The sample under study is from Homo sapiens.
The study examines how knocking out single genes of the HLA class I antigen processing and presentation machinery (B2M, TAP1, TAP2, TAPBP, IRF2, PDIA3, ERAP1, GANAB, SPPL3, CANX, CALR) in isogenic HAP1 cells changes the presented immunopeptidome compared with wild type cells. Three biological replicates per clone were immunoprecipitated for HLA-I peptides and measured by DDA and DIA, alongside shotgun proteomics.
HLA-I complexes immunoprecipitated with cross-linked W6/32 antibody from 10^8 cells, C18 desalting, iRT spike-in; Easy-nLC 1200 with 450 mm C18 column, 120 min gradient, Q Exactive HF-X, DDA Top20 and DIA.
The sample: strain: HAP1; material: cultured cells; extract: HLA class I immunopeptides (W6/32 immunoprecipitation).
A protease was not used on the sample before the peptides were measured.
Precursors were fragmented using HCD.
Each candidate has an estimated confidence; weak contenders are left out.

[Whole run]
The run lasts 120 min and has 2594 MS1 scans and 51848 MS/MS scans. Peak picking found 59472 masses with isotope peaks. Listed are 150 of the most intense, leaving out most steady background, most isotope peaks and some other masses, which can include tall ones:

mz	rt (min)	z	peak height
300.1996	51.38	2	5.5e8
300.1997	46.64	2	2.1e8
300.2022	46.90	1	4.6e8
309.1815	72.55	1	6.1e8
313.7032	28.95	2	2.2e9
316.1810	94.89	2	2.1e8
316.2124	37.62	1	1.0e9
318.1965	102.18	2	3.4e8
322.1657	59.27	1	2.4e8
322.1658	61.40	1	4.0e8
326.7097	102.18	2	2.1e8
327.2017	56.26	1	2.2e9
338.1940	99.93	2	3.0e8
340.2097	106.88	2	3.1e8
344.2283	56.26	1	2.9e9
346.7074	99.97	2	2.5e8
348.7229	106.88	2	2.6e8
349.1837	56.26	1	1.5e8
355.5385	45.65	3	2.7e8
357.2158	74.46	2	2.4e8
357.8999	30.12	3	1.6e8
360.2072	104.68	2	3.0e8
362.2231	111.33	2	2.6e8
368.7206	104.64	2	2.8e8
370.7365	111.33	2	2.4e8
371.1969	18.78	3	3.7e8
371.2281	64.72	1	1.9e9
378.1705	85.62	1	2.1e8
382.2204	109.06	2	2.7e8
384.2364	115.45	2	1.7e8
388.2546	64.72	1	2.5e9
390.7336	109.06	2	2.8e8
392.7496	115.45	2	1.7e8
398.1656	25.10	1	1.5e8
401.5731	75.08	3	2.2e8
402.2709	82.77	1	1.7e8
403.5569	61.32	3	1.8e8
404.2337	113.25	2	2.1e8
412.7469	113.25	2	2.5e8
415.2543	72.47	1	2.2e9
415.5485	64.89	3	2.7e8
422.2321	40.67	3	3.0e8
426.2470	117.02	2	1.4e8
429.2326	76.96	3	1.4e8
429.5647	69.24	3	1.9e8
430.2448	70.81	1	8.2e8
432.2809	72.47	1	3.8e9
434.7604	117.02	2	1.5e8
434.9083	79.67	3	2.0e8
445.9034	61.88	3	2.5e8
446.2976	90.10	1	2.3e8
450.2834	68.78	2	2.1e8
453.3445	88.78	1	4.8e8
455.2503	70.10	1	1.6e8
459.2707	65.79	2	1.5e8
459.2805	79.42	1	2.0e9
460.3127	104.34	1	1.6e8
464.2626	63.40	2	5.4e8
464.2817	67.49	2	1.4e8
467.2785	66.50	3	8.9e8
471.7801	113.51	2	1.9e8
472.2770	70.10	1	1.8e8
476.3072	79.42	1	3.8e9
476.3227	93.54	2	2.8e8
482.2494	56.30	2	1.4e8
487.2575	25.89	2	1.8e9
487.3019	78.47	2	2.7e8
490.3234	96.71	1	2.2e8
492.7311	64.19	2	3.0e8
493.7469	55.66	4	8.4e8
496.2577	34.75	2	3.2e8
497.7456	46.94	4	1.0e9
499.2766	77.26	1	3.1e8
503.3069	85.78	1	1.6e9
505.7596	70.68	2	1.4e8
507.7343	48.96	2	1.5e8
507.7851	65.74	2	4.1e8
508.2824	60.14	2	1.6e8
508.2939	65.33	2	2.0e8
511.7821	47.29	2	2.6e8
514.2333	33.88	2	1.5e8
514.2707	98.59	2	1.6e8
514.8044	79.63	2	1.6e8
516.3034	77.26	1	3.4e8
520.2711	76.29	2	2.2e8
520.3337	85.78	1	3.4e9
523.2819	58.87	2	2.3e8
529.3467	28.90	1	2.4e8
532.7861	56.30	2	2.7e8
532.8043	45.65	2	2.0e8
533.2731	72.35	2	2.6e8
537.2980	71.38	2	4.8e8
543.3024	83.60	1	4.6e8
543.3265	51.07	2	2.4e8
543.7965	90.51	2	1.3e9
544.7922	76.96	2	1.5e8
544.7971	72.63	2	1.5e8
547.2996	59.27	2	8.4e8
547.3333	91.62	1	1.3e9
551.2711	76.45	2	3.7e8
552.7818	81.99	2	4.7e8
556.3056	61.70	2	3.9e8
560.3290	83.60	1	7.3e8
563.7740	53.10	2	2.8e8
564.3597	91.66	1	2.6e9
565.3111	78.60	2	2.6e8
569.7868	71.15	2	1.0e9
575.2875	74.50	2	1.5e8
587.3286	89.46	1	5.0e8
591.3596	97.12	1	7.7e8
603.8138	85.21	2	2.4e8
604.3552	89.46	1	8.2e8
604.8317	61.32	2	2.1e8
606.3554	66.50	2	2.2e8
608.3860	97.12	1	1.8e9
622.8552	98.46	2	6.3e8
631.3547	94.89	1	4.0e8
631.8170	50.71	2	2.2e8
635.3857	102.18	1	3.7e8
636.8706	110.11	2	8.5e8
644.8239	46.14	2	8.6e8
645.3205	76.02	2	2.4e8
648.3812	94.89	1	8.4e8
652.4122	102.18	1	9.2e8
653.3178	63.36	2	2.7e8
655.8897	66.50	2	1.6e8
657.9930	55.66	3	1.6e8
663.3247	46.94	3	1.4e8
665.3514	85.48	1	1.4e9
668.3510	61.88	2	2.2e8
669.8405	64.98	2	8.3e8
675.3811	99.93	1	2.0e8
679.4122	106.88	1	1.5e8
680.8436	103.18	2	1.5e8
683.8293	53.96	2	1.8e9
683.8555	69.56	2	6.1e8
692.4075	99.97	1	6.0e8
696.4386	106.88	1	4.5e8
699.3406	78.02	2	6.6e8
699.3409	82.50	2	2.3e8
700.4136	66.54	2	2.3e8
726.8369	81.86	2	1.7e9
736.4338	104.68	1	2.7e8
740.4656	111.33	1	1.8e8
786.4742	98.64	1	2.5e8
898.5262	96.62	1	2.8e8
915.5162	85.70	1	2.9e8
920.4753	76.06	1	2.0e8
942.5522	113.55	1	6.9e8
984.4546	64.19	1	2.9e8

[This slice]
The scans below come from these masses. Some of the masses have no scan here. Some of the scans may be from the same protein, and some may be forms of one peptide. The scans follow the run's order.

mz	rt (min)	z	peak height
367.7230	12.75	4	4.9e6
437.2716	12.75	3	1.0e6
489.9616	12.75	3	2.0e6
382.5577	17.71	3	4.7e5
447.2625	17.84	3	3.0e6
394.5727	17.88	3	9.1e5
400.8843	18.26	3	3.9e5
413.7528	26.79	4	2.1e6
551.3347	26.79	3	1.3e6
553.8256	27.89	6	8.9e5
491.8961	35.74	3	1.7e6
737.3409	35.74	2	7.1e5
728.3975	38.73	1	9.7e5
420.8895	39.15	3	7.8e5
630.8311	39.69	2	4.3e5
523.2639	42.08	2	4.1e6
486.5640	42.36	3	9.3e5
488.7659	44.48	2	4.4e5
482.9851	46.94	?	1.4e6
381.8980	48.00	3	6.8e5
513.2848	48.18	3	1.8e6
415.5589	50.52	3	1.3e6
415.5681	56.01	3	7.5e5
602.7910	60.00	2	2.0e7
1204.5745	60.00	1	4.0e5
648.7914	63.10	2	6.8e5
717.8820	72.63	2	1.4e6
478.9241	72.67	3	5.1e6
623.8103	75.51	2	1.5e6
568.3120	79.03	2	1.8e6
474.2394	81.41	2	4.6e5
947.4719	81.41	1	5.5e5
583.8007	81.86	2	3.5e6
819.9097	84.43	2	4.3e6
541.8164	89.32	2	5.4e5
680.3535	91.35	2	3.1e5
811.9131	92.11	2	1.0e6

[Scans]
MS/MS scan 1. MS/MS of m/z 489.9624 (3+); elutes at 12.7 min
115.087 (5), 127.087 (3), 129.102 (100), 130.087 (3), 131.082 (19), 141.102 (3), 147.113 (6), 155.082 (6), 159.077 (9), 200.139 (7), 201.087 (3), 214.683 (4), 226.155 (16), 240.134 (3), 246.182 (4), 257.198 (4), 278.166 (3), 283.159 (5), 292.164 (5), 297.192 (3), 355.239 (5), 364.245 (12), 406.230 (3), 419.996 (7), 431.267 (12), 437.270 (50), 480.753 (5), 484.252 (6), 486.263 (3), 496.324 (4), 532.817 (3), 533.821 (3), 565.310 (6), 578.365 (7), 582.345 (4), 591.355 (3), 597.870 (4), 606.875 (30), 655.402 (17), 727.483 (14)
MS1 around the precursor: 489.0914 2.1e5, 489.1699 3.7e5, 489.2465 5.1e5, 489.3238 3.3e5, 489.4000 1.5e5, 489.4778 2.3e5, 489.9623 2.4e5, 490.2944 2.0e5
Peak annotations: 129.10 -> y_1-H2O | 130.09 -> y_1-NH3 | 131.08 -> a_2 | 147.11 -> y_1 | 159.08 -> b_2 | 246.18 -> y_2 | 364.25 -> y_6++ | 437.27 -> y_13+++ | 484.25 -> int. PGGGSK | 578.37 -> y_11++ | 597.87 -> y_12-H2O++ | 606.88 -> y_12++ | 655.40 -> y_13++ | 727.48 -> y_6
Suggested sequence: SAPGGGSKVPQKKVK (90%)

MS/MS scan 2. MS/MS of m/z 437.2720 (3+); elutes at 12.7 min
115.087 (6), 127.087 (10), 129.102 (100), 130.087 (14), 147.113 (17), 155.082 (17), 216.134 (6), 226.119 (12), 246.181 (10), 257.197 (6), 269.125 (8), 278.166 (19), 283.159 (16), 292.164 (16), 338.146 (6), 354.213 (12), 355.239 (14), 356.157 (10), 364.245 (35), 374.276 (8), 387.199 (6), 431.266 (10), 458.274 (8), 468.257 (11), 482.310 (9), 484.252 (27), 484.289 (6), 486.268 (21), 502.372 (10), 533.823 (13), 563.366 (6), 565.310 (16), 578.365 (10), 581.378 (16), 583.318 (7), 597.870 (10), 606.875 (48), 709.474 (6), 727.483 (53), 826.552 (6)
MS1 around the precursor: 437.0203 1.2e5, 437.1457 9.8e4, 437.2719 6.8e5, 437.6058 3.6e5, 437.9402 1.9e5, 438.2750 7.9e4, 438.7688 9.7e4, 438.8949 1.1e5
Relative to scan 1, this peptide measures about 158.07 Da lighter. The peaks in common include scan 1's y_1, y_2, y_6, y_6++, y_11++ and y_12++.
Peak annotations: 127.09 -> a_2 | 129.10 -> y_1-H2O | 130.09 -> y_1-NH3 | 147.11 -> y_1 | 155.08 -> b_2 | 216.13 -> int. SK | 226.12 -> int. PQ | 246.18 -> y_2 | 257.20 -> int. KK | 269.13 -> b_4 | 283.16 -> b_7-H2O++ | 292.16 -> b_7++ | 338.15 -> b_5-H2O | 354.21 -> int. PQK | 356.16 -> b_5 | 364.25 -> y_6++ | 374.28 -> y_3 | 431.27 -> p-H2O+++ | 482.31 -> int. PQKK | 484.25 -> b_6 | 502.37 -> y_4 | 565.31 -> b_7-H2O | 578.37 -> y_11++ | 581.38 -> int. PQKKV | 583.32 -> b_7 | 597.87 -> y_12-H2O++ | 606.88 -> y_12++ | 727.48 -> y_6 | 826.55 -> y_7
Suggested sequence: PGGGSKVPQKKVK (99%)

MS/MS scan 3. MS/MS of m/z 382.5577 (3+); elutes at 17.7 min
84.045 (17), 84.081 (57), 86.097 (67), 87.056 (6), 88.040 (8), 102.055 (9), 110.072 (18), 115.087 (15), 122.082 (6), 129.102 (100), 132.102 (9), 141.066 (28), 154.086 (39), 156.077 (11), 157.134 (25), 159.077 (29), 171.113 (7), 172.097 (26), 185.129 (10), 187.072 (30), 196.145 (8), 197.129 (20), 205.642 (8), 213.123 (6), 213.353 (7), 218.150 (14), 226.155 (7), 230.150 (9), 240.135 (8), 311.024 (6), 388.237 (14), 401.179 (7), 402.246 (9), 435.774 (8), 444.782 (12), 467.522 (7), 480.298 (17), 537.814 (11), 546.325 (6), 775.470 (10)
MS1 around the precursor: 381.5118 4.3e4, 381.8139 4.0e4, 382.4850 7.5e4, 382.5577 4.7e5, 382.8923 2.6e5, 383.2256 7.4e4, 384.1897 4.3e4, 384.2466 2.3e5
Peak annotations: 84.05 -> Imm-E-H2O | 84.08 -> Imm-K-NH3 | 86.10 -> Imm-L/I | 88.04 -> Imm-D | 102.06 -> Imm-E | 159.08 -> a_2 | 187.07 -> b_2 | 218.15 -> y_2 | 388.24 -> y_7++ | 435.77 -> y_8-H2O++ | 444.78 -> y_8++ | 480.30 -> y_9++ | 537.81 -> y_10++ | 546.33 -> y_5 | 775.47 -> y_7
Suggested sequence: ADAITKEAKKA (99%)

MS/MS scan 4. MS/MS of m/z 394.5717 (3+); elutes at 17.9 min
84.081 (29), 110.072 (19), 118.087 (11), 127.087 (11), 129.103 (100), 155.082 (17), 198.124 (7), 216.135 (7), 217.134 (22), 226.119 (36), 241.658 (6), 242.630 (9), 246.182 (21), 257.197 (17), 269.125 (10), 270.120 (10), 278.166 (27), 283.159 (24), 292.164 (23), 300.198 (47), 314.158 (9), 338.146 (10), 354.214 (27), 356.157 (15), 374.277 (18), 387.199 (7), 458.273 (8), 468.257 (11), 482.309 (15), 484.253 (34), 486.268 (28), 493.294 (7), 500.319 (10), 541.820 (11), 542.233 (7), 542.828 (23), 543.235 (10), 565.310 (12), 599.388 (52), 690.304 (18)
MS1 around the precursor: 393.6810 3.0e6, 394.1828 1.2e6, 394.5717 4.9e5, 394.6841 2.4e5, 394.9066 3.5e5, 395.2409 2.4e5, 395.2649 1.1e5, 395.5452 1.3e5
Against scan 2, the neutral mass is about 128.10 Da lighter. Shared peaks include that scan's b_2, b_4, b_5, b_6 and b_7++. Moved by the same mass, divided by the ion's charge: that scan's y_3 to 246.18 (y_2 here), y_4 to 374.28 (y_3 here), y_6 to 599.39 (y_5 here), y_6++ to 300.20 (y_5++ here), y_12++ to 542.83 (y_11++ here).
Peak annotations: 84.08 -> Imm-K-NH3 | 118.09 -> y_1 | 127.09 -> a_2 | 155.08 -> b_2 | 198.12 -> int. PQ-CO | 216.14 -> int. SK | 226.12 -> int. PQ | 242.63 -> b_6++ | 246.18 -> y_2 | 257.20 -> int. KK | 269.13 -> b_4 | 283.16 -> b_7-H2O++ | 292.16 -> b_7++ | 300.20 -> y_5++ | 338.15 -> b_5-H2O | 354.21 -> int. PQK | 356.16 -> b_5 | 374.28 -> y_3 | 482.31 -> int. PQKK | 484.25 -> b_6 | 542.83 -> y_11++ | 565.31 -> b_7-H2O | 599.39 -> y_5
Suggested sequence: PGGGSKVPQKKV (99%)

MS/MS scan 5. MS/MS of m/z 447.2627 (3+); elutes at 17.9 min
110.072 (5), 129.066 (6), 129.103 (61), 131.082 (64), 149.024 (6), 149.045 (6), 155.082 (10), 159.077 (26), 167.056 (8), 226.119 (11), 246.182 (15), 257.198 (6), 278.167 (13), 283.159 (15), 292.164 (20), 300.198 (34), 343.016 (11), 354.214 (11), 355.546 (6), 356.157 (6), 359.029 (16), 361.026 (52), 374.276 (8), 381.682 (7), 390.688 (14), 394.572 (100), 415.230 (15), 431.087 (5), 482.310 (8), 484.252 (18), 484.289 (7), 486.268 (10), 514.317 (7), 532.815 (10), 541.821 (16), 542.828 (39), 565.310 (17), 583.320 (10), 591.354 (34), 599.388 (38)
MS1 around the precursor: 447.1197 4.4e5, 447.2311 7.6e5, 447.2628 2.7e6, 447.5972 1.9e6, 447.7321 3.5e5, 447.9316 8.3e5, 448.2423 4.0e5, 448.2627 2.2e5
Against scan 1, the neutral mass is about 128.10 Da lighter. Shared peaks include scan 1's b_2. Shifted by that mass, divided by the ion's charge: that scan's y_6 to 599.39 (y_5 here), y_6++ to 300.20 (y_5++ here), y_11++ to 514.32 (y_10++ here), y_12++ to 542.83 (y_11++ here), y_13++ to 591.35 (y_12++ here).
Peak annotations: 131.08 -> a_2 | 159.08 -> b_2 | 226.12 -> int. APG | 246.18 -> y_2 | 300.20 -> y_5++ | 354.21 -> int. PQK | 356.16 -> int. PGGGS | 374.28 -> y_3 | 394.57 -> y_12+++ | 482.31 -> int. PQKK | 484.25 -> int. PGGGSK | 514.32 -> y_10++ | 542.83 -> y_11++ | 591.35 -> y_12++ | 599.39 -> y_5
Suggested sequence: SAPGGGSKVPQKKV (90%)

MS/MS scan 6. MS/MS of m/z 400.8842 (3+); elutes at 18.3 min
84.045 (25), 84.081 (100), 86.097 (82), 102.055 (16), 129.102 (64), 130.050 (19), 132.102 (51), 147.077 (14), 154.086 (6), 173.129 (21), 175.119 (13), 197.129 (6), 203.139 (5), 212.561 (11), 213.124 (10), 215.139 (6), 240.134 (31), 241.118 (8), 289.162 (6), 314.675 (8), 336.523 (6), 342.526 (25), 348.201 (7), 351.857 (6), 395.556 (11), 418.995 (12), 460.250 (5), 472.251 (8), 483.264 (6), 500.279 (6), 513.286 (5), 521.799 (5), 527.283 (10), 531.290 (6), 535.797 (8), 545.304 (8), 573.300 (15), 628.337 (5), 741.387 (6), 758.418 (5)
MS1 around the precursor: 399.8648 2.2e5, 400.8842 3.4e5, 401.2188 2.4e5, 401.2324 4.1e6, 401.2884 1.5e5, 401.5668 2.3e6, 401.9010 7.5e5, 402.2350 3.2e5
Peak annotations: 84.05 -> Imm-Q-NH3 | 84.08 -> Imm-K-NH3 | 86.10 -> Imm-L/I | 130.05 -> y_1-NH3 | 147.08 -> y_1 | 173.13 -> a_2 | 314.68 -> y_6++ | 460.25 -> y_4 | 472.25 -> b_4 | 483.26 -> b_9-H2O++ | 531.29 -> y_5 | 545.30 -> a_5 | 573.30 -> b_5 | 628.34 -> y_6 | 741.39 -> b_7
Suggested sequence: SIRDTPAKNAQ (99%)

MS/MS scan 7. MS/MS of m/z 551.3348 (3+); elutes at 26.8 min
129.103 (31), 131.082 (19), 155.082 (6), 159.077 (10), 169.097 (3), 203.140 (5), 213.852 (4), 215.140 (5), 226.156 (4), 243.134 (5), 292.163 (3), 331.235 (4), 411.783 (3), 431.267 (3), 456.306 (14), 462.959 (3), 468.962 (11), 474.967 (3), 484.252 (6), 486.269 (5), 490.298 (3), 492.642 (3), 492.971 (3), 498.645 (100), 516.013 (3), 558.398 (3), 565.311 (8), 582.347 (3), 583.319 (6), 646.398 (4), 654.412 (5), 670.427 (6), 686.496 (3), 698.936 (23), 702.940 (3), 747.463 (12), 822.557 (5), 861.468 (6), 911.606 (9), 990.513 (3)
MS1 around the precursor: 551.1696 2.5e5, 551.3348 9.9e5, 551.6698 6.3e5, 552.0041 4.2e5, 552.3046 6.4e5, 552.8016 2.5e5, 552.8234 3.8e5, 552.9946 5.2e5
Relative to scan 1, this peptide measures about 184.12 Da heavier. The peaks in common include that scan's b_2. Shifted by that mass, divided by the ion's charge: scan 1's y_1 to 331.24 (y_3 here), y_6 to 911.61 (y_8 here), y_6++ to 456.31 (y_8++ here), y_11++ to 670.43 (y_13++ here), y_12++ to 698.94 (y_14++ here).
Peak annotations: 131.08 -> a_2 | 159.08 -> b_2 | 203.14 -> y_2 | 331.24 -> y_3 | 456.31 -> y_8++ | 484.25 -> int. PGGGSK | 498.65 -> y_15+++ | 558.40 -> y_5 | 670.43 -> y_13++ | 686.50 -> y_6 | 698.94 -> y_14++ | 747.46 -> y_15++ | 911.61 -> y_8
Suggested sequence: SAPGGGSKVPQKKVKLA (99%)

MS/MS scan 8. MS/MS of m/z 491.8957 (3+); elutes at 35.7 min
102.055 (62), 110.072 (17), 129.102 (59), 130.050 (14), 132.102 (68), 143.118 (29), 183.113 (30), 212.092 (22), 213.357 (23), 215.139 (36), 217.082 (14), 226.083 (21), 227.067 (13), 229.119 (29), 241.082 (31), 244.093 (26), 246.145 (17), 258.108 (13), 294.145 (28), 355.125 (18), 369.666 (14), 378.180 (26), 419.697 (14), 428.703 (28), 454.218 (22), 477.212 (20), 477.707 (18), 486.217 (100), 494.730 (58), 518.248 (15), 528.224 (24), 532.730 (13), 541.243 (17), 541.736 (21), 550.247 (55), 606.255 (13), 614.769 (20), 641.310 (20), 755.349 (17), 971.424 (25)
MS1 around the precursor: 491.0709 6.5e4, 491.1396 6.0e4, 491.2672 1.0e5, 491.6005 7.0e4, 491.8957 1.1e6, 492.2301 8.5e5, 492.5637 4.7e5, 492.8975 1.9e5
Peak annotations: 102.06 -> Imm-E | 110.07 -> Imm-H | 132.10 -> y_1 | 217.08 -> int. TD | 229.12 -> y_2-NH3 | 244.09 -> int. DQ | 246.15 -> y_2 | 258.11 -> int. QE | 369.67 -> b_6-NH3++ | 378.18 -> b_6++ | 419.70 -> b_7-H2O++ | 428.70 -> b_7++ | 477.21 -> b_8-H2O++ | 477.71 -> b_8-NH3++ | 486.22 -> b_8++ | 528.22 -> b_4 | 541.24 -> b_9-H2O++ | 541.74 -> b_9-NH3++ | 550.25 -> b_9++ | 606.26 -> b_10-NH3++ | 614.77 -> b_10++ | 641.31 -> b_5 | 755.35 -> b_6 | 971.42 -> b_8
Suggested sequence: KM[Oxidation]HDLNTDQENL (99%)

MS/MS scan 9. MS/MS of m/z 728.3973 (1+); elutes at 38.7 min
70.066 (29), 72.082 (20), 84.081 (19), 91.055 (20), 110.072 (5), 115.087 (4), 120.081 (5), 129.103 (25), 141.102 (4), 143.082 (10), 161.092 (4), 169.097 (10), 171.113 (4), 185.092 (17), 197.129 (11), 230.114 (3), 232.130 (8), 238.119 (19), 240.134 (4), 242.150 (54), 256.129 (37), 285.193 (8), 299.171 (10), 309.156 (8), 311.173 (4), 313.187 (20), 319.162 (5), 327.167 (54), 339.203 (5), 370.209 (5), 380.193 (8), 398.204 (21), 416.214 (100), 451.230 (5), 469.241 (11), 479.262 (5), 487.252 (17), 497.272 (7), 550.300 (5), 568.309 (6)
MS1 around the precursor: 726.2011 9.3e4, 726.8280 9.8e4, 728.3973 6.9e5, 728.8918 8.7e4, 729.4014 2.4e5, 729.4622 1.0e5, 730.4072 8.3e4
Peak annotations: 70.07 -> Imm-P | 72.08 -> Imm-V | 115.09 -> a_2 | 141.10 -> int. AP-CO | 143.08 -> b_2 | 161.09 -> y_2 | 169.10 -> int. AP | 171.11 -> int. AV | 185.09 -> int. PS | 230.11 -> int. SAA | 232.13 -> y_3 | 238.12 -> int. APS-H2O | 242.15 -> b_3 | 256.13 -> int. APS | 285.19 -> a_4 | 313.19 -> b_4 | 319.16 -> y_4 | 327.17 -> int. APSA | 339.20 -> int. AVAP | 398.20 -> y_5-H2O | 416.21 -> y_5 | 469.24 -> y_6-H2O | 479.26 -> b_6-H2O | 487.25 -> y_6 | 497.27 -> b_6 | 550.30 -> b_7-H2O | 568.31 -> b_7
Suggested sequence: AAVAPSAAA (99%)

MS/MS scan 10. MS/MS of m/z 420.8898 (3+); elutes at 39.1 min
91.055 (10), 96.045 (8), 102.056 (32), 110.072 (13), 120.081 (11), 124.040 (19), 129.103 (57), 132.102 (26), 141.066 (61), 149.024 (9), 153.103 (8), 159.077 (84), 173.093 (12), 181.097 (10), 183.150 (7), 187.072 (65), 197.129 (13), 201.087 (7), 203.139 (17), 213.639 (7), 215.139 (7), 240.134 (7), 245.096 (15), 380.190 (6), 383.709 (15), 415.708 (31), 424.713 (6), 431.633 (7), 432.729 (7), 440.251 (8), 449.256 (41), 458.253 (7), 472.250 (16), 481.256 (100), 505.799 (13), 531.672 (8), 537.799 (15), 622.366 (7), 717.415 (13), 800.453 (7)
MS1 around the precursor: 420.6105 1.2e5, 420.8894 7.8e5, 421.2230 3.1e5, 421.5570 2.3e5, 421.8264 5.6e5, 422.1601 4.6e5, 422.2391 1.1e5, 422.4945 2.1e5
Peak annotations: 102.06 -> Imm-E | 132.10 -> y_1 | 159.08 -> a_2 | 173.09 -> int. EA-CO | 187.07 -> b_2 | 201.09 -> int. EA | 203.14 -> y_2 | 245.10 -> int. PM[Oxidation] | 432.73 -> y_7++ | 449.26 -> y_8-CH4SO++ | 472.25 -> y_8-H2O++ | 481.26 -> y_8++ | 505.80 -> y_9-CH4SO++ | 537.80 -> y_9++ | 717.42 -> y_6 | 800.45 -> y_7-CH4SO
Suggested sequence: GELPM[Oxidation]KEKEAL (99%)

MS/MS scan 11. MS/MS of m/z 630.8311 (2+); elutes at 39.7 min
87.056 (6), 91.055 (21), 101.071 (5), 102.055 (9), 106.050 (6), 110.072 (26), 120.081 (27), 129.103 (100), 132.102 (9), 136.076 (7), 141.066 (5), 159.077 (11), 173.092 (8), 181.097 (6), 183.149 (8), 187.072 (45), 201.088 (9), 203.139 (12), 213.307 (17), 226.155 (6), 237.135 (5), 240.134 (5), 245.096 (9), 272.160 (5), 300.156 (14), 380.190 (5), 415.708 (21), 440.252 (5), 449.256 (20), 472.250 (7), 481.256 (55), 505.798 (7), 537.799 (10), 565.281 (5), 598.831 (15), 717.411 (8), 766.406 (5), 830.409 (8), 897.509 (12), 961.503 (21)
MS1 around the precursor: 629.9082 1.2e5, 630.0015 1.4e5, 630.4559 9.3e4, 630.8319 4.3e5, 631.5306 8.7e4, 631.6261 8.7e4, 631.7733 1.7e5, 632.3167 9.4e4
The same neutral mass as scan 10, at another charge. The peaks in common include scan 10's b_2, y_1, y_2, y_6, y_8++ and y_9++.
Peak annotations: 102.06 -> Imm-E | 132.10 -> y_1 | 159.08 -> a_2 | 187.07 -> b_2 | 203.14 -> y_2 | 272.16 -> a_3 | 300.16 -> b_3 | 449.26 -> y_8-CH4SO++ | 472.25 -> y_8-H2O++ | 481.26 -> y_8++ | 505.80 -> y_9-CH4SO++ | 537.80 -> y_9++ | 565.28 -> b_10++ | 598.83 -> p-CH4SO++ | 717.41 -> y_6 | 897.51 -> y_8-CH4SO | 961.50 -> y_8
Suggested sequence: GELPM[Oxidation]KEKEAL (99%)

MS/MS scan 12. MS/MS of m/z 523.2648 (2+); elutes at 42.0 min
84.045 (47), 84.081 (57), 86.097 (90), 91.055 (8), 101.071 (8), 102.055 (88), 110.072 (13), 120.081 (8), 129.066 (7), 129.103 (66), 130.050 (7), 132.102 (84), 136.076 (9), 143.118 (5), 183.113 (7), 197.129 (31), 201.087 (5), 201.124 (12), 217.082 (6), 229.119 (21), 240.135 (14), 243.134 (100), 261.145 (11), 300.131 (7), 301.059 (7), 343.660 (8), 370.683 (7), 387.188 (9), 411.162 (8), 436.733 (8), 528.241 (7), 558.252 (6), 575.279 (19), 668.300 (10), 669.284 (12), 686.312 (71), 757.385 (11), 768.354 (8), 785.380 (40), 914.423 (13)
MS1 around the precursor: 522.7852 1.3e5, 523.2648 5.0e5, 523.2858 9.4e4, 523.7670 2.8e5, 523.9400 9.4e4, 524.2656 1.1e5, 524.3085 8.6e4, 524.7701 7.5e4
Peak annotations: 84.05 -> Imm-E-H2O | 84.08 -> Imm-K-NH3 | 86.10 -> Imm-L/I | 101.07 -> Imm-Q | 102.06 -> Imm-E | 132.10 -> y_1 | 201.12 -> int. VE-CO | 229.12 -> int. VE | 240.14 -> b_2-H2O | 243.13 -> y_2-H2O | 261.15 -> y_2 | 300.13 -> int. GGGQ | 343.66 -> b_7++ | 387.19 -> b_3 | 558.25 -> b_6 | 668.30 -> b_7-H2O | 669.28 -> b_7-NH3 | 686.31 -> b_7 | 757.39 -> a_8 | 768.35 -> b_8-NH3 | 785.38 -> b_8 | 914.42 -> b_9
Suggested sequence: KEEGGGQVEL (99%)

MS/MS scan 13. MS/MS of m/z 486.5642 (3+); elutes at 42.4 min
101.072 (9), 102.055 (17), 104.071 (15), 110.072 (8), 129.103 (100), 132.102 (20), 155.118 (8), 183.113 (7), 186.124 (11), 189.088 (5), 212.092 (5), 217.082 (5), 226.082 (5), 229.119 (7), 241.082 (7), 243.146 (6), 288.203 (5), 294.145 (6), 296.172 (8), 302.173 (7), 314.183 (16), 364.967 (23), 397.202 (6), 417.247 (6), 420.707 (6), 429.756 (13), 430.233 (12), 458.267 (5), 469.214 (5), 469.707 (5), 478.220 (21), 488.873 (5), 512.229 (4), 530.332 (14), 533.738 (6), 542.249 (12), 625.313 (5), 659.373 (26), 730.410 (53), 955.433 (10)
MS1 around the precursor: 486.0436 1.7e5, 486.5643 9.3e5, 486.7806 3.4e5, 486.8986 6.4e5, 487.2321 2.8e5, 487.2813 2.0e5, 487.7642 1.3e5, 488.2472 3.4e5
Compared with scan 8, the neutral mass is about 15.99 Da lighter. Recurring here: scan 8's y_1. Moved by the same mass, divided by the ion's charge: that scan's b_4 to 512.23, b_5 to 625.31, b_7++ to 420.71, b_8 to 955.43, b_8++ to 478.22.
Peak annotations: 101.07 -> Imm-Q | 102.06 -> Imm-E | 110.07 -> Imm-H | 132.10 -> y_1 | 229.12 -> y_2-NH3 | 397.20 -> b_3 | 420.71 -> b_7++ | 469.21 -> b_8-H2O++ | 469.71 -> b_8-NH3++ | 478.22 -> b_8++ | 512.23 -> b_4 | 533.74 -> b_9-NH3++ | 542.25 -> b_9++ | 625.31 -> b_5 | 955.43 -> b_8
Suggested sequence: KMHDLNTDQENL (99%)

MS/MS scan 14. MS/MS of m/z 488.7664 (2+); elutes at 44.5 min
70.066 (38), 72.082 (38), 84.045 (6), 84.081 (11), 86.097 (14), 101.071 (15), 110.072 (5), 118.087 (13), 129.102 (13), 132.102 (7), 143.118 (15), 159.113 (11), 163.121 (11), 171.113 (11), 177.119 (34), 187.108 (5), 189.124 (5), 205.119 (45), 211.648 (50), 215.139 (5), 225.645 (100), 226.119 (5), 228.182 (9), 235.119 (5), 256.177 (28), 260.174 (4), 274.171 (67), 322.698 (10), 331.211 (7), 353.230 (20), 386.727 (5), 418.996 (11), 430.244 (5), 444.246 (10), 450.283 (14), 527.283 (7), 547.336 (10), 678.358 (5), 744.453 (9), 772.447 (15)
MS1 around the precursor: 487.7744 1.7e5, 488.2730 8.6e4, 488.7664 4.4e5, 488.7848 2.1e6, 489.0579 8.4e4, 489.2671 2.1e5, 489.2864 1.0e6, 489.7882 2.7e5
Peak annotations: 70.07 -> Imm-P | 72.08 -> Imm-V | 84.05 -> Imm-Q-NH3 | 86.10 -> Imm-L/I | 101.07 -> Imm-Q | 110.07 -> Imm-H | 132.10 -> y_1 | 143.12 -> a_2 | 171.11 -> b_2 | 189.12 -> y_2 | 444.25 -> y_5 | 678.36 -> y_7
Suggested sequence: VAQPHPSAGL (99%)
Apparently also in the isolation window: RVPPPPQSV, charge 2, m/z 488.78; its peaks: 118.09 -> y_1 | 205.12 -> y_2 | 256.18 -> b_2 | 353.23 -> b_3 | 450.28 -> b_4 | 527.28 -> y_5 | 547.34 -> b_5 | 772.45 -> b_7

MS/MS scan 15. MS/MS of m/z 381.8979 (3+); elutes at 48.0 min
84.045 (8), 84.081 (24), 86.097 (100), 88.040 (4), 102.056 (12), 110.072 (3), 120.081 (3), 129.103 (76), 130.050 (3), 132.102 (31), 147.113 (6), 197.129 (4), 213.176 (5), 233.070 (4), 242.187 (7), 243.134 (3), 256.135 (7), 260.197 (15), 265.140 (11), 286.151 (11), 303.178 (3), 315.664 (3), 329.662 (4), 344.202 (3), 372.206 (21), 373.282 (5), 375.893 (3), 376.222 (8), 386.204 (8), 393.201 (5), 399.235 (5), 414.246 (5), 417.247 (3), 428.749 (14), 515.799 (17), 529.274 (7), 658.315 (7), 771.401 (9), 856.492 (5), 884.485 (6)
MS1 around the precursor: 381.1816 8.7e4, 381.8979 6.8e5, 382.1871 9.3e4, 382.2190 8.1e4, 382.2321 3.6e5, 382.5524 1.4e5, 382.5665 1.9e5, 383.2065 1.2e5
Peak annotations: 84.05 -> Imm-E-H2O | 84.08 -> Imm-K-NH3 | 86.10 -> Imm-L/I | 88.04 -> Imm-D | 102.06 -> Imm-E | 129.10 -> y_1-H2O | 147.11 -> y_1 | 242.19 -> y_2-H2O | 243.13 -> int. EI | 256.14 -> b_4-H2O++ | 260.20 -> y_2 | 265.14 -> b_4++ | 329.66 -> b_5++ | 373.28 -> y_3 | 375.89 -> p-H2O+++ | 376.22 -> p-NH3+++ | 386.20 -> b_6++ | 529.27 -> b_4 | 658.32 -> b_5 | 771.40 -> b_6 | 856.49 -> a_7 | 884.49 -> b_7
Suggested sequence: KRDEEILLK (95%)

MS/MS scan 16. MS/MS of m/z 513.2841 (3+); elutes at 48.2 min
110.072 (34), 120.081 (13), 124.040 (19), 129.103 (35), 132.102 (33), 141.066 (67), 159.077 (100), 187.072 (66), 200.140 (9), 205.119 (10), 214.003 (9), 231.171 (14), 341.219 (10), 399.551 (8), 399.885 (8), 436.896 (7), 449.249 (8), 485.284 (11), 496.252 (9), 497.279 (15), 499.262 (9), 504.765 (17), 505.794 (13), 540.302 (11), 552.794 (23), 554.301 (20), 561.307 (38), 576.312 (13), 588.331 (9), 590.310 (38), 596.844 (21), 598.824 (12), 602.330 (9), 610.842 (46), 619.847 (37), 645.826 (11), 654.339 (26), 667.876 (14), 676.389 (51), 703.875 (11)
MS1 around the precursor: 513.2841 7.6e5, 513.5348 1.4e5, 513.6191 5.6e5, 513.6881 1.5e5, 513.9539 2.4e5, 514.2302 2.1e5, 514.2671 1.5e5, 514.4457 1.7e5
Peak annotations: 110.07 -> Imm-H | 132.10 -> y_1 | 159.08 -> a_2 | 187.07 -> b_2 | 231.17 -> y_2 | 341.22 -> y_3-H2O | 590.31 -> b_10++ | 610.84 -> y_10-H2O++ | 619.85 -> y_10++ | 645.83 -> b_11-NH3++ | 654.34 -> b_11++ | 667.88 -> y_11-NH3++ | 676.39 -> y_11++ | 703.88 -> b_12++
Suggested sequence: GEISRIEKEHQVL (90%)

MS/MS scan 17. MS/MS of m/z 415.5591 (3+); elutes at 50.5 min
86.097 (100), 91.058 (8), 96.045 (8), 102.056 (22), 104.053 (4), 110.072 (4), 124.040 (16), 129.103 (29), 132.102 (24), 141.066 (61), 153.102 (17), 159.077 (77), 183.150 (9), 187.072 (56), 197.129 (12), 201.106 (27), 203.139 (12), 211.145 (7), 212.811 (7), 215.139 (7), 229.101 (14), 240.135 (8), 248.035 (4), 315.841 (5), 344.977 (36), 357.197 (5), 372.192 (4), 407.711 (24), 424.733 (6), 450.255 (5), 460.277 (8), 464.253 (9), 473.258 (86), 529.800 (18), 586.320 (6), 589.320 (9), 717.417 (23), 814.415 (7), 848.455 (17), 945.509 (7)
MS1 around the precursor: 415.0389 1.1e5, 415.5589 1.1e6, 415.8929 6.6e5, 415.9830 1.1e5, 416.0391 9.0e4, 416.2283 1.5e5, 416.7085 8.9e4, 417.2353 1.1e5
Against scan 10, the neutral mass is about 15.99 Da lighter. Shared peaks include that scan's b_2, y_1, y_2 and y_6. Moved by the same mass, divided by the ion's charge: that scan's y_7++ to 424.73, y_8++ to 473.26, y_9++ to 529.80.
Peak annotations: 86.10 -> Imm-L/I | 102.06 -> Imm-E | 104.05 -> Imm-M | 132.10 -> y_1 | 159.08 -> a_2 | 183.15 -> int. LP-CO | 187.07 -> b_2 | 201.11 -> int. PM-CO | 203.14 -> y_2 | 211.15 -> int. LP | 229.10 -> int. PM | 315.84 -> y_8+++ | 357.20 -> int. PMK | 424.73 -> y_7++ | 460.28 -> y_4 | 464.25 -> y_8-H2O++ | 473.26 -> y_8++ | 529.80 -> y_9++ | 589.32 -> y_5 | 717.42 -> y_6 | 848.46 -> y_7 | 945.51 -> y_8
Suggested sequence: GELPMKEKEAL (99%)

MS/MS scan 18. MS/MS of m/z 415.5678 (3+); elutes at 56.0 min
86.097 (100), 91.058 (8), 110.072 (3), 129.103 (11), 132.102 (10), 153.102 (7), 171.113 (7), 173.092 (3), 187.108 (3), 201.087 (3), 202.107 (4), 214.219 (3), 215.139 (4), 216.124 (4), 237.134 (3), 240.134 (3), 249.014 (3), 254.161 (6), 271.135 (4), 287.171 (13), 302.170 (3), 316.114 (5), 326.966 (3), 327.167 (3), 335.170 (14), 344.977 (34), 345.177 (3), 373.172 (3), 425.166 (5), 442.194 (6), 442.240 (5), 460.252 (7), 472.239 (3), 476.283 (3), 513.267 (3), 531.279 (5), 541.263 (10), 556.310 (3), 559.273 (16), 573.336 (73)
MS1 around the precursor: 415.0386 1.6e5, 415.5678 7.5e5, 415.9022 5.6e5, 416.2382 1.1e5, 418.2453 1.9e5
Peak annotations: 86.10 -> Imm-L/I | 132.10 -> y_1 | 187.11 -> int. VS | 215.14 -> y_2-H2O | 240.13 -> b_2-H2O | 254.16 -> int. PR | 271.14 -> b_5-H2O++ | 287.17 -> y_5++ | 302.17 -> y_3-H2O | 345.18 -> a_3 | 373.17 -> b_3 | 442.24 -> int. PRST | 472.24 -> b_4 | 476.28 -> y_4 | 531.28 -> a_5 | 541.26 -> b_5-H2O | 556.31 -> y_5-NH3 | 559.27 -> b_5 | 573.34 -> y_5
Suggested sequence: KEDVSIPRSTL (99%)

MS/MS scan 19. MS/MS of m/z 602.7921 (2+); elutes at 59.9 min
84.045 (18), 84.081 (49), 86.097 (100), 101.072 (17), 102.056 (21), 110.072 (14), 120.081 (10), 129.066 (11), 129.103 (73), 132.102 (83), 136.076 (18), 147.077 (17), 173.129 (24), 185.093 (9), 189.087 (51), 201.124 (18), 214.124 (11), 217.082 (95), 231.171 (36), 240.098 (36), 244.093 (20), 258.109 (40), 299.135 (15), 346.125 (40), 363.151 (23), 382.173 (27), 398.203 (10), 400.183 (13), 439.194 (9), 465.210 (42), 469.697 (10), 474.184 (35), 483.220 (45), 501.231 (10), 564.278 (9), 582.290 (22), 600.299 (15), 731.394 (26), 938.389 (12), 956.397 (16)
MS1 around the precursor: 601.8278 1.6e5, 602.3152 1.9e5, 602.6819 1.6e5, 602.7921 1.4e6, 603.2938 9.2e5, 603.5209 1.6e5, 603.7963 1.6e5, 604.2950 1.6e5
Peak annotations: 84.05 -> Imm-E-H2O | 86.10 -> Imm-L/I | 101.07 -> Imm-Q | 102.06 -> Imm-E | 132.10 -> y_1 | 173.13 -> int. TV-CO | 185.09 -> int. PS | 189.09 -> a_2 | 201.12 -> int. TV | 217.08 -> b_2 | 231.17 -> y_2 | 240.10 -> int. EQ-H2O | 258.11 -> int. EQ | 299.14 -> int. PSGG | 346.13 -> b_3 | 400.18 -> int. PSGGT | 474.18 -> b_4 | 501.23 -> int. PSGGTT | 731.39 -> y_8 | 956.40 -> b_10-H2O
Suggested sequence: SEEQPSGGTTVL (90%)

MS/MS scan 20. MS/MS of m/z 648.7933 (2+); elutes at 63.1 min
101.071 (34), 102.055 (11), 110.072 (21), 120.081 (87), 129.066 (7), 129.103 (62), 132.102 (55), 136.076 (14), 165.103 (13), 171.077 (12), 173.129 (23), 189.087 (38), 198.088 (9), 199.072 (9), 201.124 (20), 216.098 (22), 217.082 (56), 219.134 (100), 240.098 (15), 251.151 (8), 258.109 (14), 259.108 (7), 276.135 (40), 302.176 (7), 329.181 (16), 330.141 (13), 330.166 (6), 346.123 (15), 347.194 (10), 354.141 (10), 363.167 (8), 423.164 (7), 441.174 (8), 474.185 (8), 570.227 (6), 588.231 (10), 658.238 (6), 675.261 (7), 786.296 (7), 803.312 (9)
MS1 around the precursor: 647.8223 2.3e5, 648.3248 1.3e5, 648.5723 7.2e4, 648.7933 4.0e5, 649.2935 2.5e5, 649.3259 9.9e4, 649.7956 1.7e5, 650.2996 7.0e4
Peak annotations: 101.07 -> Imm-Q | 102.06 -> Imm-E | 120.08 -> Imm-F | 132.10 -> y_1 | 189.09 -> a_2 | 198.09 -> int. SQ-H2O | 199.07 -> b_2-H2O | 201.12 -> y_2-H2O | 216.10 -> int. SQ | 217.08 -> b_2 | 219.13 -> y_2 | 240.10 -> int. EQ-H2O | 258.11 -> int. EQ | 276.14 -> int. QF | 329.18 -> y_3-H2O | 330.14 -> int. QNS | 330.17 -> y_3-NH3 | 346.12 -> b_3 | 347.19 -> y_3 | 363.17 -> int. SQF | 474.19 -> b_4 | 588.23 -> b_5 | 658.24 -> b_6-NH3 | 675.26 -> b_6 | 786.30 -> b_7-NH3 | 803.31 -> b_7
Suggested sequence: SEEQNSQFQSL (99%)

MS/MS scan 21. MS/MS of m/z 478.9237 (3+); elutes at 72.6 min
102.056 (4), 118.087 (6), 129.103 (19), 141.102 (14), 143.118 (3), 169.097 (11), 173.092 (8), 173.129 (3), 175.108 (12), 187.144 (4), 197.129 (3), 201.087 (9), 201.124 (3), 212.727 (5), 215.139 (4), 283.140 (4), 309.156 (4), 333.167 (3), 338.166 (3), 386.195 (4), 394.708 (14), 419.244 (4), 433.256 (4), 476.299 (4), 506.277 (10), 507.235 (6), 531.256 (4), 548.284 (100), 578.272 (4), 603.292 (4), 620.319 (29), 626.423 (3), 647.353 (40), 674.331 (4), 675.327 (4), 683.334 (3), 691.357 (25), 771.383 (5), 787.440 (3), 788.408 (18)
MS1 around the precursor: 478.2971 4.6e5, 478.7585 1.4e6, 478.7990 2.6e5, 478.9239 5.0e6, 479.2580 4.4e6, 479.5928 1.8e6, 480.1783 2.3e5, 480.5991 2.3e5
Peak annotations: 141.10 -> int. PA-CO | 169.10 -> int. PA | 197.13 -> int. VP | 283.14 -> int. PAN | 386.20 -> y_7-NH3++ | 394.71 -> y_7++ | 419.24 -> y_3 | 433.26 -> b_3 | 506.28 -> y_4 | 531.26 -> b_4-NH3 | 548.28 -> b_4 | 603.29 -> y_5-NH3 | 620.32 -> y_5 | 647.35 -> b_5 | 674.33 -> y_6-NH3 | 691.36 -> y_6 | 771.38 -> y_7-NH3 | 788.41 -> y_7
Suggested sequence: RLYDVPANSMRL (99%)

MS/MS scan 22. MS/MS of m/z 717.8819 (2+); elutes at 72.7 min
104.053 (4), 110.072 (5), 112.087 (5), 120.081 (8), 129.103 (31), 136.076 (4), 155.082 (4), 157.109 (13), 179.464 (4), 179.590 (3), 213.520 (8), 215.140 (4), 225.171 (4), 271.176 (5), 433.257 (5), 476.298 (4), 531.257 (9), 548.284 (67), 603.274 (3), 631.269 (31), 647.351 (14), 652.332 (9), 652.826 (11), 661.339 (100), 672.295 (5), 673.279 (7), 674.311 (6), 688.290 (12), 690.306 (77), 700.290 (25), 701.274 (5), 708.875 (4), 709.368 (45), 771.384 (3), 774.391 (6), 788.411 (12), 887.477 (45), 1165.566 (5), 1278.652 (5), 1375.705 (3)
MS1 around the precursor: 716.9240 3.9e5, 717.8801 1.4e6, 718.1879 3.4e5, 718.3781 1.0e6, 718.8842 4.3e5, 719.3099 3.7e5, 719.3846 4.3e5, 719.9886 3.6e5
The same neutral mass as scan 21, at another charge and at about the same time. The peaks in common include scan 21's b_3, b_4, b_5 and y_7.
Peak annotations: 104.05 -> Imm-M | 112.09 -> Imm-R-NH3 | 136.08 -> Imm-Y | 271.18 -> y_2-NH3 | 433.26 -> b_3 | 531.26 -> b_4-NH3 | 548.28 -> b_4 | 647.35 -> b_5 | 652.33 -> b_11++ | 708.88 -> p-H2O++ | 709.37 -> p-NH3++ | 771.38 -> y_7-NH3 | 788.41 -> y_7 | 887.48 -> y_8 | 1165.57 -> y_10 | 1278.65 -> y_11
Suggested sequence: RLYDVPANSMRL (99%)

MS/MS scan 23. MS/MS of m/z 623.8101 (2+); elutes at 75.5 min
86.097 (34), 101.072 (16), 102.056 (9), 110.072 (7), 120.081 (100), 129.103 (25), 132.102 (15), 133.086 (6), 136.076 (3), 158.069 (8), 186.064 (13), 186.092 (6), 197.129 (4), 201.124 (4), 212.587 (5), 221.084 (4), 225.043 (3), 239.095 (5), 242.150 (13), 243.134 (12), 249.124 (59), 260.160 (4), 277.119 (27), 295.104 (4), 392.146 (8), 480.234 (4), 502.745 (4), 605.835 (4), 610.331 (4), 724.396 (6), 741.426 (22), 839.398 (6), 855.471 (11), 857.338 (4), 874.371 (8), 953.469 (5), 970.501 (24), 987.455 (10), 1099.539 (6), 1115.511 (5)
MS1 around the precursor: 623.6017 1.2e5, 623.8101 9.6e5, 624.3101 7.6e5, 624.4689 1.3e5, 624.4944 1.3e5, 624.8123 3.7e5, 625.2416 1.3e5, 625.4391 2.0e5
Peak annotations: 86.10 -> Imm-L/I | 101.07 -> Imm-Q | 102.06 -> Imm-E | 120.08 -> Imm-F | 132.10 -> y_1 | 242.15 -> y_2-H2O | 243.13 -> y_2-NH3 | 249.12 -> a_2 | 260.16 -> y_2 | 277.12 -> b_2 | 392.15 -> b_3 | 610.33 -> int. PRDLQ | 724.40 -> y_6-NH3 | 741.43 -> y_6 | 855.47 -> y_7 | 857.34 -> b_7-NH3 | 874.37 -> b_7 | 953.47 -> y_8-NH3 | 970.50 -> y_8 | 987.46 -> b_8 | 1099.54 -> y_9 | 1115.51 -> b_9
Suggested sequence: FEDNPRDLQL (99%)

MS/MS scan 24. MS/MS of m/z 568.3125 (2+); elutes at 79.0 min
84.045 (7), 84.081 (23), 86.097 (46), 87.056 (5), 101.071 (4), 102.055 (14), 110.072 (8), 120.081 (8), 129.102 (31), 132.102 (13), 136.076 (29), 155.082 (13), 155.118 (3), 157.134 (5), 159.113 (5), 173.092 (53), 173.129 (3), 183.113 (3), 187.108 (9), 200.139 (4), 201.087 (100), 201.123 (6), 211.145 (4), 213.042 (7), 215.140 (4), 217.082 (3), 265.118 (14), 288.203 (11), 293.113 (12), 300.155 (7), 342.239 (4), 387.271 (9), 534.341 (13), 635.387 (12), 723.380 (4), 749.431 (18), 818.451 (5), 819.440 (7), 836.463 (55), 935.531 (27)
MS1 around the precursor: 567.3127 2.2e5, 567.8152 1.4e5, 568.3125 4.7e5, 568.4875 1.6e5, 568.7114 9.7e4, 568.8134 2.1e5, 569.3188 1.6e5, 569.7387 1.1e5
Peak annotations: 84.05 -> Imm-E-H2O | 86.10 -> Imm-L/I | 87.06 -> Imm-N | 102.06 -> Imm-E | 120.08 -> Imm-F | 132.10 -> y_1 | 159.11 -> int. VS-CO | 173.09 -> a_2 | 187.11 -> int. VS | 201.09 -> b_2 | 288.20 -> y_2 | 300.16 -> b_3 | 387.27 -> y_3 | 534.34 -> y_4 | 635.39 -> y_5 | 749.43 -> y_6 | 818.45 -> y_7-H2O | 819.44 -> y_7-NH3 | 836.46 -> y_7 | 935.53 -> y_8
Suggested sequence: AEVSNTFVRL (99%)

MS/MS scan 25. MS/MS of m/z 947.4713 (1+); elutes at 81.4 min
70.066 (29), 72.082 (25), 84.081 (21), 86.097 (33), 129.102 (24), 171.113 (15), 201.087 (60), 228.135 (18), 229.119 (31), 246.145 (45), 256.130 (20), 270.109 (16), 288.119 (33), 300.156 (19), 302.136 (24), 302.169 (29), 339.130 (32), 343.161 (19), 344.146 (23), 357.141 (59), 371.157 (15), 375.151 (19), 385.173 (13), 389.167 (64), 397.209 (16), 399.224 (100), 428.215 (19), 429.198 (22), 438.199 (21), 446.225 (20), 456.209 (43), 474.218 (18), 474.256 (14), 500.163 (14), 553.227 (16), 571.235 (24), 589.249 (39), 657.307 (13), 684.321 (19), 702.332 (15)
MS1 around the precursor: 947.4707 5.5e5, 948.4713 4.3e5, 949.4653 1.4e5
Peak annotations: 72.08 -> Imm-V | 86.10 -> Imm-L/I | 201.09 -> b_2 | 228.14 -> y_2-H2O | 229.12 -> int. DL | 246.15 -> y_2 | 288.12 -> b_3 | 302.14 -> int. SVD | 343.16 -> int. DLN | 357.14 -> b_4-H2O | 375.15 -> b_4 | 389.17 -> int. SSVD | 446.23 -> a_5 | 456.21 -> b_5-H2O | 474.22 -> b_5 | 474.26 -> y_4 | 571.24 -> b_6-H2O | 589.25 -> b_6 | 684.32 -> b_7-H2O | 702.33 -> b_7
Suggested sequence: AESSVDLNL (99%)

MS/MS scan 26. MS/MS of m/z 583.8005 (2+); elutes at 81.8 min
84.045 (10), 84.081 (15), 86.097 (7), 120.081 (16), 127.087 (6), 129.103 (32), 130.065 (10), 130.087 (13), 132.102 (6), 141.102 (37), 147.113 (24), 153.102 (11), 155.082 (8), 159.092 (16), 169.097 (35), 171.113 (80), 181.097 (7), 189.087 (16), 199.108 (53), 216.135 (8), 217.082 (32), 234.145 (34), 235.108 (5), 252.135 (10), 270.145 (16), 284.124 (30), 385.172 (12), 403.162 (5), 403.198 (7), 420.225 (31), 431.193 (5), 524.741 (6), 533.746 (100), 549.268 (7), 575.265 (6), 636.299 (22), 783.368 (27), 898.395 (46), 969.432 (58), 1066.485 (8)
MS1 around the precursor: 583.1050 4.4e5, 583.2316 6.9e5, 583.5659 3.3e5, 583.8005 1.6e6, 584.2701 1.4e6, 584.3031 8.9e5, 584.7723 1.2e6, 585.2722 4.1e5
Peak annotations: 84.05 -> Imm-E-H2O | 84.08 -> Imm-K-NH3 | 86.10 -> Imm-L/I | 120.08 -> Imm-F | 132.10 -> y_1 | 189.09 -> a_2 | 217.08 -> b_2
Suggested sequence: SEVESVKEFL (60%)

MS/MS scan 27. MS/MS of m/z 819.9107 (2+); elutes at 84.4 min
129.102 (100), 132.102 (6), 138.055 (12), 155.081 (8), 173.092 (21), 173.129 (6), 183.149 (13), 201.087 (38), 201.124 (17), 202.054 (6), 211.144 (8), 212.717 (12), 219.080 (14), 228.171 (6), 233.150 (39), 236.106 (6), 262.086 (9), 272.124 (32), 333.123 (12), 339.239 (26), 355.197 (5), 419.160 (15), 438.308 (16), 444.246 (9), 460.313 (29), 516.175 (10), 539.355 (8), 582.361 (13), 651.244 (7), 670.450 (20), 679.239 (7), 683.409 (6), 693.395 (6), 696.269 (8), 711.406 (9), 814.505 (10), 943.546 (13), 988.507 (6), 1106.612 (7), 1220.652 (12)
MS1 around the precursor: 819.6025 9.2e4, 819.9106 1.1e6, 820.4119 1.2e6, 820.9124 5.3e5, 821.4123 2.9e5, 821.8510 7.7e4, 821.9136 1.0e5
Peak annotations: 132.10 -> y_1 | 173.09 -> a_2 | 173.13 -> int. VT-CO | 183.15 -> int. PI-CO | 201.09 -> b_2 | 201.12 -> int. VT | 211.14 -> int. PI | 219.08 -> int. AM[Oxidation] | 228.17 -> int. KV | 233.15 -> y_2 | 262.09 -> int. M[Oxidation]N | 272.12 -> b_3 | 333.12 -> int. AM[Oxidation]N | 339.24 -> int. PIK | 355.20 -> int. GSPI | 419.16 -> b_4 | 438.31 -> int. PIKV | 460.31 -> y_4 | 516.18 -> b_5-NH3 | 539.36 -> int. PIKVT | 670.45 -> y_6 | 679.24 -> b_6-NH3 | 696.27 -> b_6 | 814.51 -> y_8 | 943.55 -> y_9 | 1106.61 -> y_10 | 1220.65 -> y_11
Suggested sequence: AEAM[Oxidation]NYEGSPIKVTL (99%)

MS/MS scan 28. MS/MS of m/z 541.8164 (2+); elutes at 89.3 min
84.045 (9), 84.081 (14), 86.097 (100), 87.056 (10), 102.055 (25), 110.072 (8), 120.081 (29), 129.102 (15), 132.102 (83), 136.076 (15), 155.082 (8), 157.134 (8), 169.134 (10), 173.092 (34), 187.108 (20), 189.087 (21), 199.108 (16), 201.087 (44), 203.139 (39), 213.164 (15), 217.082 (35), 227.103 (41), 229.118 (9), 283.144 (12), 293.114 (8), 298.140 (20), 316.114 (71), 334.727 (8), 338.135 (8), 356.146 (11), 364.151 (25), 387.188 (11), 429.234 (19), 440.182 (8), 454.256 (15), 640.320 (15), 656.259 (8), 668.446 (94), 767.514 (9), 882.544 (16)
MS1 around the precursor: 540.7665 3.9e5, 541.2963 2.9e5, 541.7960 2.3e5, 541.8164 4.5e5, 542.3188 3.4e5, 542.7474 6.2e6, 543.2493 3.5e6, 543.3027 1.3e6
Peak annotations: 84.05 -> Imm-E-H2O | 86.10 -> Imm-L/I | 102.06 -> Imm-E | 132.10 -> y_1 | 173.09 -> a_2 | 201.09 -> b_2 | 203.14 -> y_2 | 316.11 -> b_3 | 334.73 -> y_6++ | 668.45 -> y_6 | 767.51 -> y_7 | 882.54 -> y_8
Suggested sequence: AEDVPVRIAL (99%)

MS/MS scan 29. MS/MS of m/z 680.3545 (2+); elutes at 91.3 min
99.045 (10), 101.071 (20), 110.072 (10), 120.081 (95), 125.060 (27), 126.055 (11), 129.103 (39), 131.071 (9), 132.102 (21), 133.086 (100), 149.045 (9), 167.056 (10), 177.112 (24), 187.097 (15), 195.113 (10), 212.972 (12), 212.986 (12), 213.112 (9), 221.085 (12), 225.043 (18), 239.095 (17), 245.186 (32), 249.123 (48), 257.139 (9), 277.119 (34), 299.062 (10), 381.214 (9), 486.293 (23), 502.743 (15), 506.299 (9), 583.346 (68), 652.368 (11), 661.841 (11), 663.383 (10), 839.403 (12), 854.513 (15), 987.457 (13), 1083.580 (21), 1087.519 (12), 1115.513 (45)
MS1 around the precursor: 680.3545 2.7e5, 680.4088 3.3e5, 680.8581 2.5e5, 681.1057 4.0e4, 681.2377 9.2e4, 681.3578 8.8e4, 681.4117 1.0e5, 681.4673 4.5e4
Against scan 23, the neutral mass is about 113.09 Da heavier. The peaks in common include that scan's b_2, b_8, b_9 and y_1. Moved by the same mass: scan 23's y_6 to 854.51 (y_7 here), y_8 to 1083.58 (y_9 here).
Peak annotations: 101.07 -> Imm-Q | 120.08 -> Imm-F | 132.10 -> y_1 | 245.19 -> y_2 | 249.12 -> a_2 | 277.12 -> b_2 | 583.35 -> y_5-H2O | 854.51 -> y_7 | 987.46 -> b_8 | 1083.58 -> y_9 | 1087.52 -> a_9 | 1115.51 -> b_9
Suggested sequence: FEDNPRDLQLL (99%)

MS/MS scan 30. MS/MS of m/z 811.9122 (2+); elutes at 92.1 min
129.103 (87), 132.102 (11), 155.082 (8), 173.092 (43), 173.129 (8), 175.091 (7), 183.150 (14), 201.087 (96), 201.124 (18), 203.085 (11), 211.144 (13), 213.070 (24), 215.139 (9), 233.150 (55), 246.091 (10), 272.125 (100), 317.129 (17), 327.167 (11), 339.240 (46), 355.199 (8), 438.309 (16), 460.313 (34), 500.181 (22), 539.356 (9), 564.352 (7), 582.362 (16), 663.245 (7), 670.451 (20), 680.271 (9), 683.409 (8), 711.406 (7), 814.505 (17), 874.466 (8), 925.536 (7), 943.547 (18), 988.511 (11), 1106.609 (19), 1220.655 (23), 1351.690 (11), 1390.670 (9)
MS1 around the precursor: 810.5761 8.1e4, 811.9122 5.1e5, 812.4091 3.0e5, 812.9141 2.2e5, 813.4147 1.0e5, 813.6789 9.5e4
Against scan 27, this peptide measures about 16.00 Da lighter. The peaks in common include scan 27's y_1, y_2, y_4, y_6, y_8, y_9, y_10 and y_11. Shifted by that mass: scan 27's b_6 to 680.27.
Peak annotations: 132.10 -> y_1 | 173.09 -> a_2 | 173.13 -> int. VT-CO | 175.09 -> int. AM-CO | 183.15 -> int. PI-CO | 201.09 -> b_2 | 201.12 -> int. VT | 203.09 -> int. AM | 211.14 -> int. PI | 215.14 -> y_2-H2O | 233.15 -> y_2 | 246.09 -> int. MN | 272.13 -> b_3 | 317.13 -> int. AMN | 339.24 -> int. PIK | 355.20 -> int. GSPI | 438.31 -> int. PIKV | 460.31 -> y_4 | 500.18 -> b_5-NH3 | 539.36 -> int. PIKVT | 663.25 -> b_6-NH3 | 670.45 -> y_6 | 680.27 -> b_6 | 814.51 -> y_8 | 925.54 -> y_9-H2O | 943.55 -> y_9 | 1106.61 -> y_10 | 1220.66 -> y_11 | 1351.69 -> y_12 | 1390.67 -> b_13
Suggested sequence: AEAMNYEGSPIKVTL (99%)

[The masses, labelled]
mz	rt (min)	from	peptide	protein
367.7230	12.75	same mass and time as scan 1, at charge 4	SAPGGGSKVPQKKVK	NPM1
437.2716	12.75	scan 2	PGGGSKVPQKKVK	NPM1
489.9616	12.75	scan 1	SAPGGGSKVPQKKVK	NPM1
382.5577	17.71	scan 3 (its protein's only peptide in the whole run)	ADAITKEAKKA	REEP5 (rests on one peptide)
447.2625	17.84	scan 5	SAPGGGSKVPQKKV	NPM1
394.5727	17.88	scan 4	PGGGSKVPQKKV	NPM1
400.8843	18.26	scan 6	SIRDTPAKNAQ	NPM1
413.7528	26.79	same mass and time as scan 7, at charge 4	SAPGGGSKVPQKKVKLA	NPM1
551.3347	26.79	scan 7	SAPGGGSKVPQKKVKLA	NPM1
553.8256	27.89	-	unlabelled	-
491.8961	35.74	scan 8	KM[Oxidation]HDLNTDQENL	BUB3
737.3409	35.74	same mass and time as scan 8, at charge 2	KM[Oxidation]HDLNTDQENL	BUB3
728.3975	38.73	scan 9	AAVAPSAAA	AMOT
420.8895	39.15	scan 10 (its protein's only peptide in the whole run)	GELPM[Oxidation]KEKEAL	ZNF536 (rests on one peptide)
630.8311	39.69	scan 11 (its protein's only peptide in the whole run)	GELPM[Oxidation]KEKEAL	ZNF536 (rests on one peptide)
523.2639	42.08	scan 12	KEEGGGQVEL	UBR5
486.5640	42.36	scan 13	KMHDLNTDQENL	BUB3
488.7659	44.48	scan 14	VAQPHPSAGL	PICALM
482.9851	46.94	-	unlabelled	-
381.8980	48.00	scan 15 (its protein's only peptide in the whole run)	KRDEEILLK	PDE6A (rests on one peptide)
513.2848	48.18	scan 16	GEISRIEKEHQVL	TTC3
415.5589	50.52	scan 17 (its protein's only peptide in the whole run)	GELPMKEKEAL	ZNF536 (rests on one peptide)
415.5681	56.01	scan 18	KEDVSIPRSTL	PDE4DIP
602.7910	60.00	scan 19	SEEQPSGGTTVL	AMOT
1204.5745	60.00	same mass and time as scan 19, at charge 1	SEEQPSGGTTVL	AMOT
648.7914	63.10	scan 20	SEEQNSQFQSL	ARHGEF1
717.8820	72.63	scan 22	RLYDVPANSMRL	BUB3
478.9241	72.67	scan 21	RLYDVPANSMRL	BUB3
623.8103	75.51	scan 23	FEDNPRDLQL	DDX56
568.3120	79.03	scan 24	AEVSNTFVRL	POLR3C
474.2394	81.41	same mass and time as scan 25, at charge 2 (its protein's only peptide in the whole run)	AESSVDLNL	ATG7 (rests on one peptide)
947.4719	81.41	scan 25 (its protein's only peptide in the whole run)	AESSVDLNL	ATG7 (rests on one peptide)
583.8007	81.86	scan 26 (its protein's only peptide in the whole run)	SEVESVKEFL (uncertain)	PRKACB, if the peptide is right (rests on one peptide)
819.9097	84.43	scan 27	AEAM[Oxidation]NYEGSPIKVTL	NPM1
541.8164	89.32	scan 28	AEDVPVRIAL	TTC3
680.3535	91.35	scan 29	FEDNPRDLQLL	DDX56
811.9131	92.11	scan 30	AEAMNYEGSPIKVTL	NPM1

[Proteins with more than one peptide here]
- Scans 1, 2, 4, 5, 6, 7, 27 and 30: 7 peptides of Nucleophosmin (NPM1, P06748). These scans cover residues 62-76, 143-159 and 195-205 of its 294 residues.
- Scans 8, 13, 21 and 22: 2 peptides of Mitotic checkpoint protein BUB3 (BUB3, O43684). These scans cover residues 40-51 and 80-91 of its 328 residues.
- Scans 9 and 19: 2 peptides of Angiomotin (AMOT, Q4VCS5). These scans cover residues 4-15 and 957-965 of its 1084 residues.
- Scans 16 and 28: 2 peptides of E3 ubiquitin-protein ligase TTC3 (TTC3, P53804). These scans cover residues 1490-1502 and 1943-1952 of its 2025 residues.
- Scans 23 and 29: 2 peptides of Probable ATP-dependent RNA helicase DDX56 (DDX56, Q9NY93). These scans cover residues 464-474 of its 547 residues.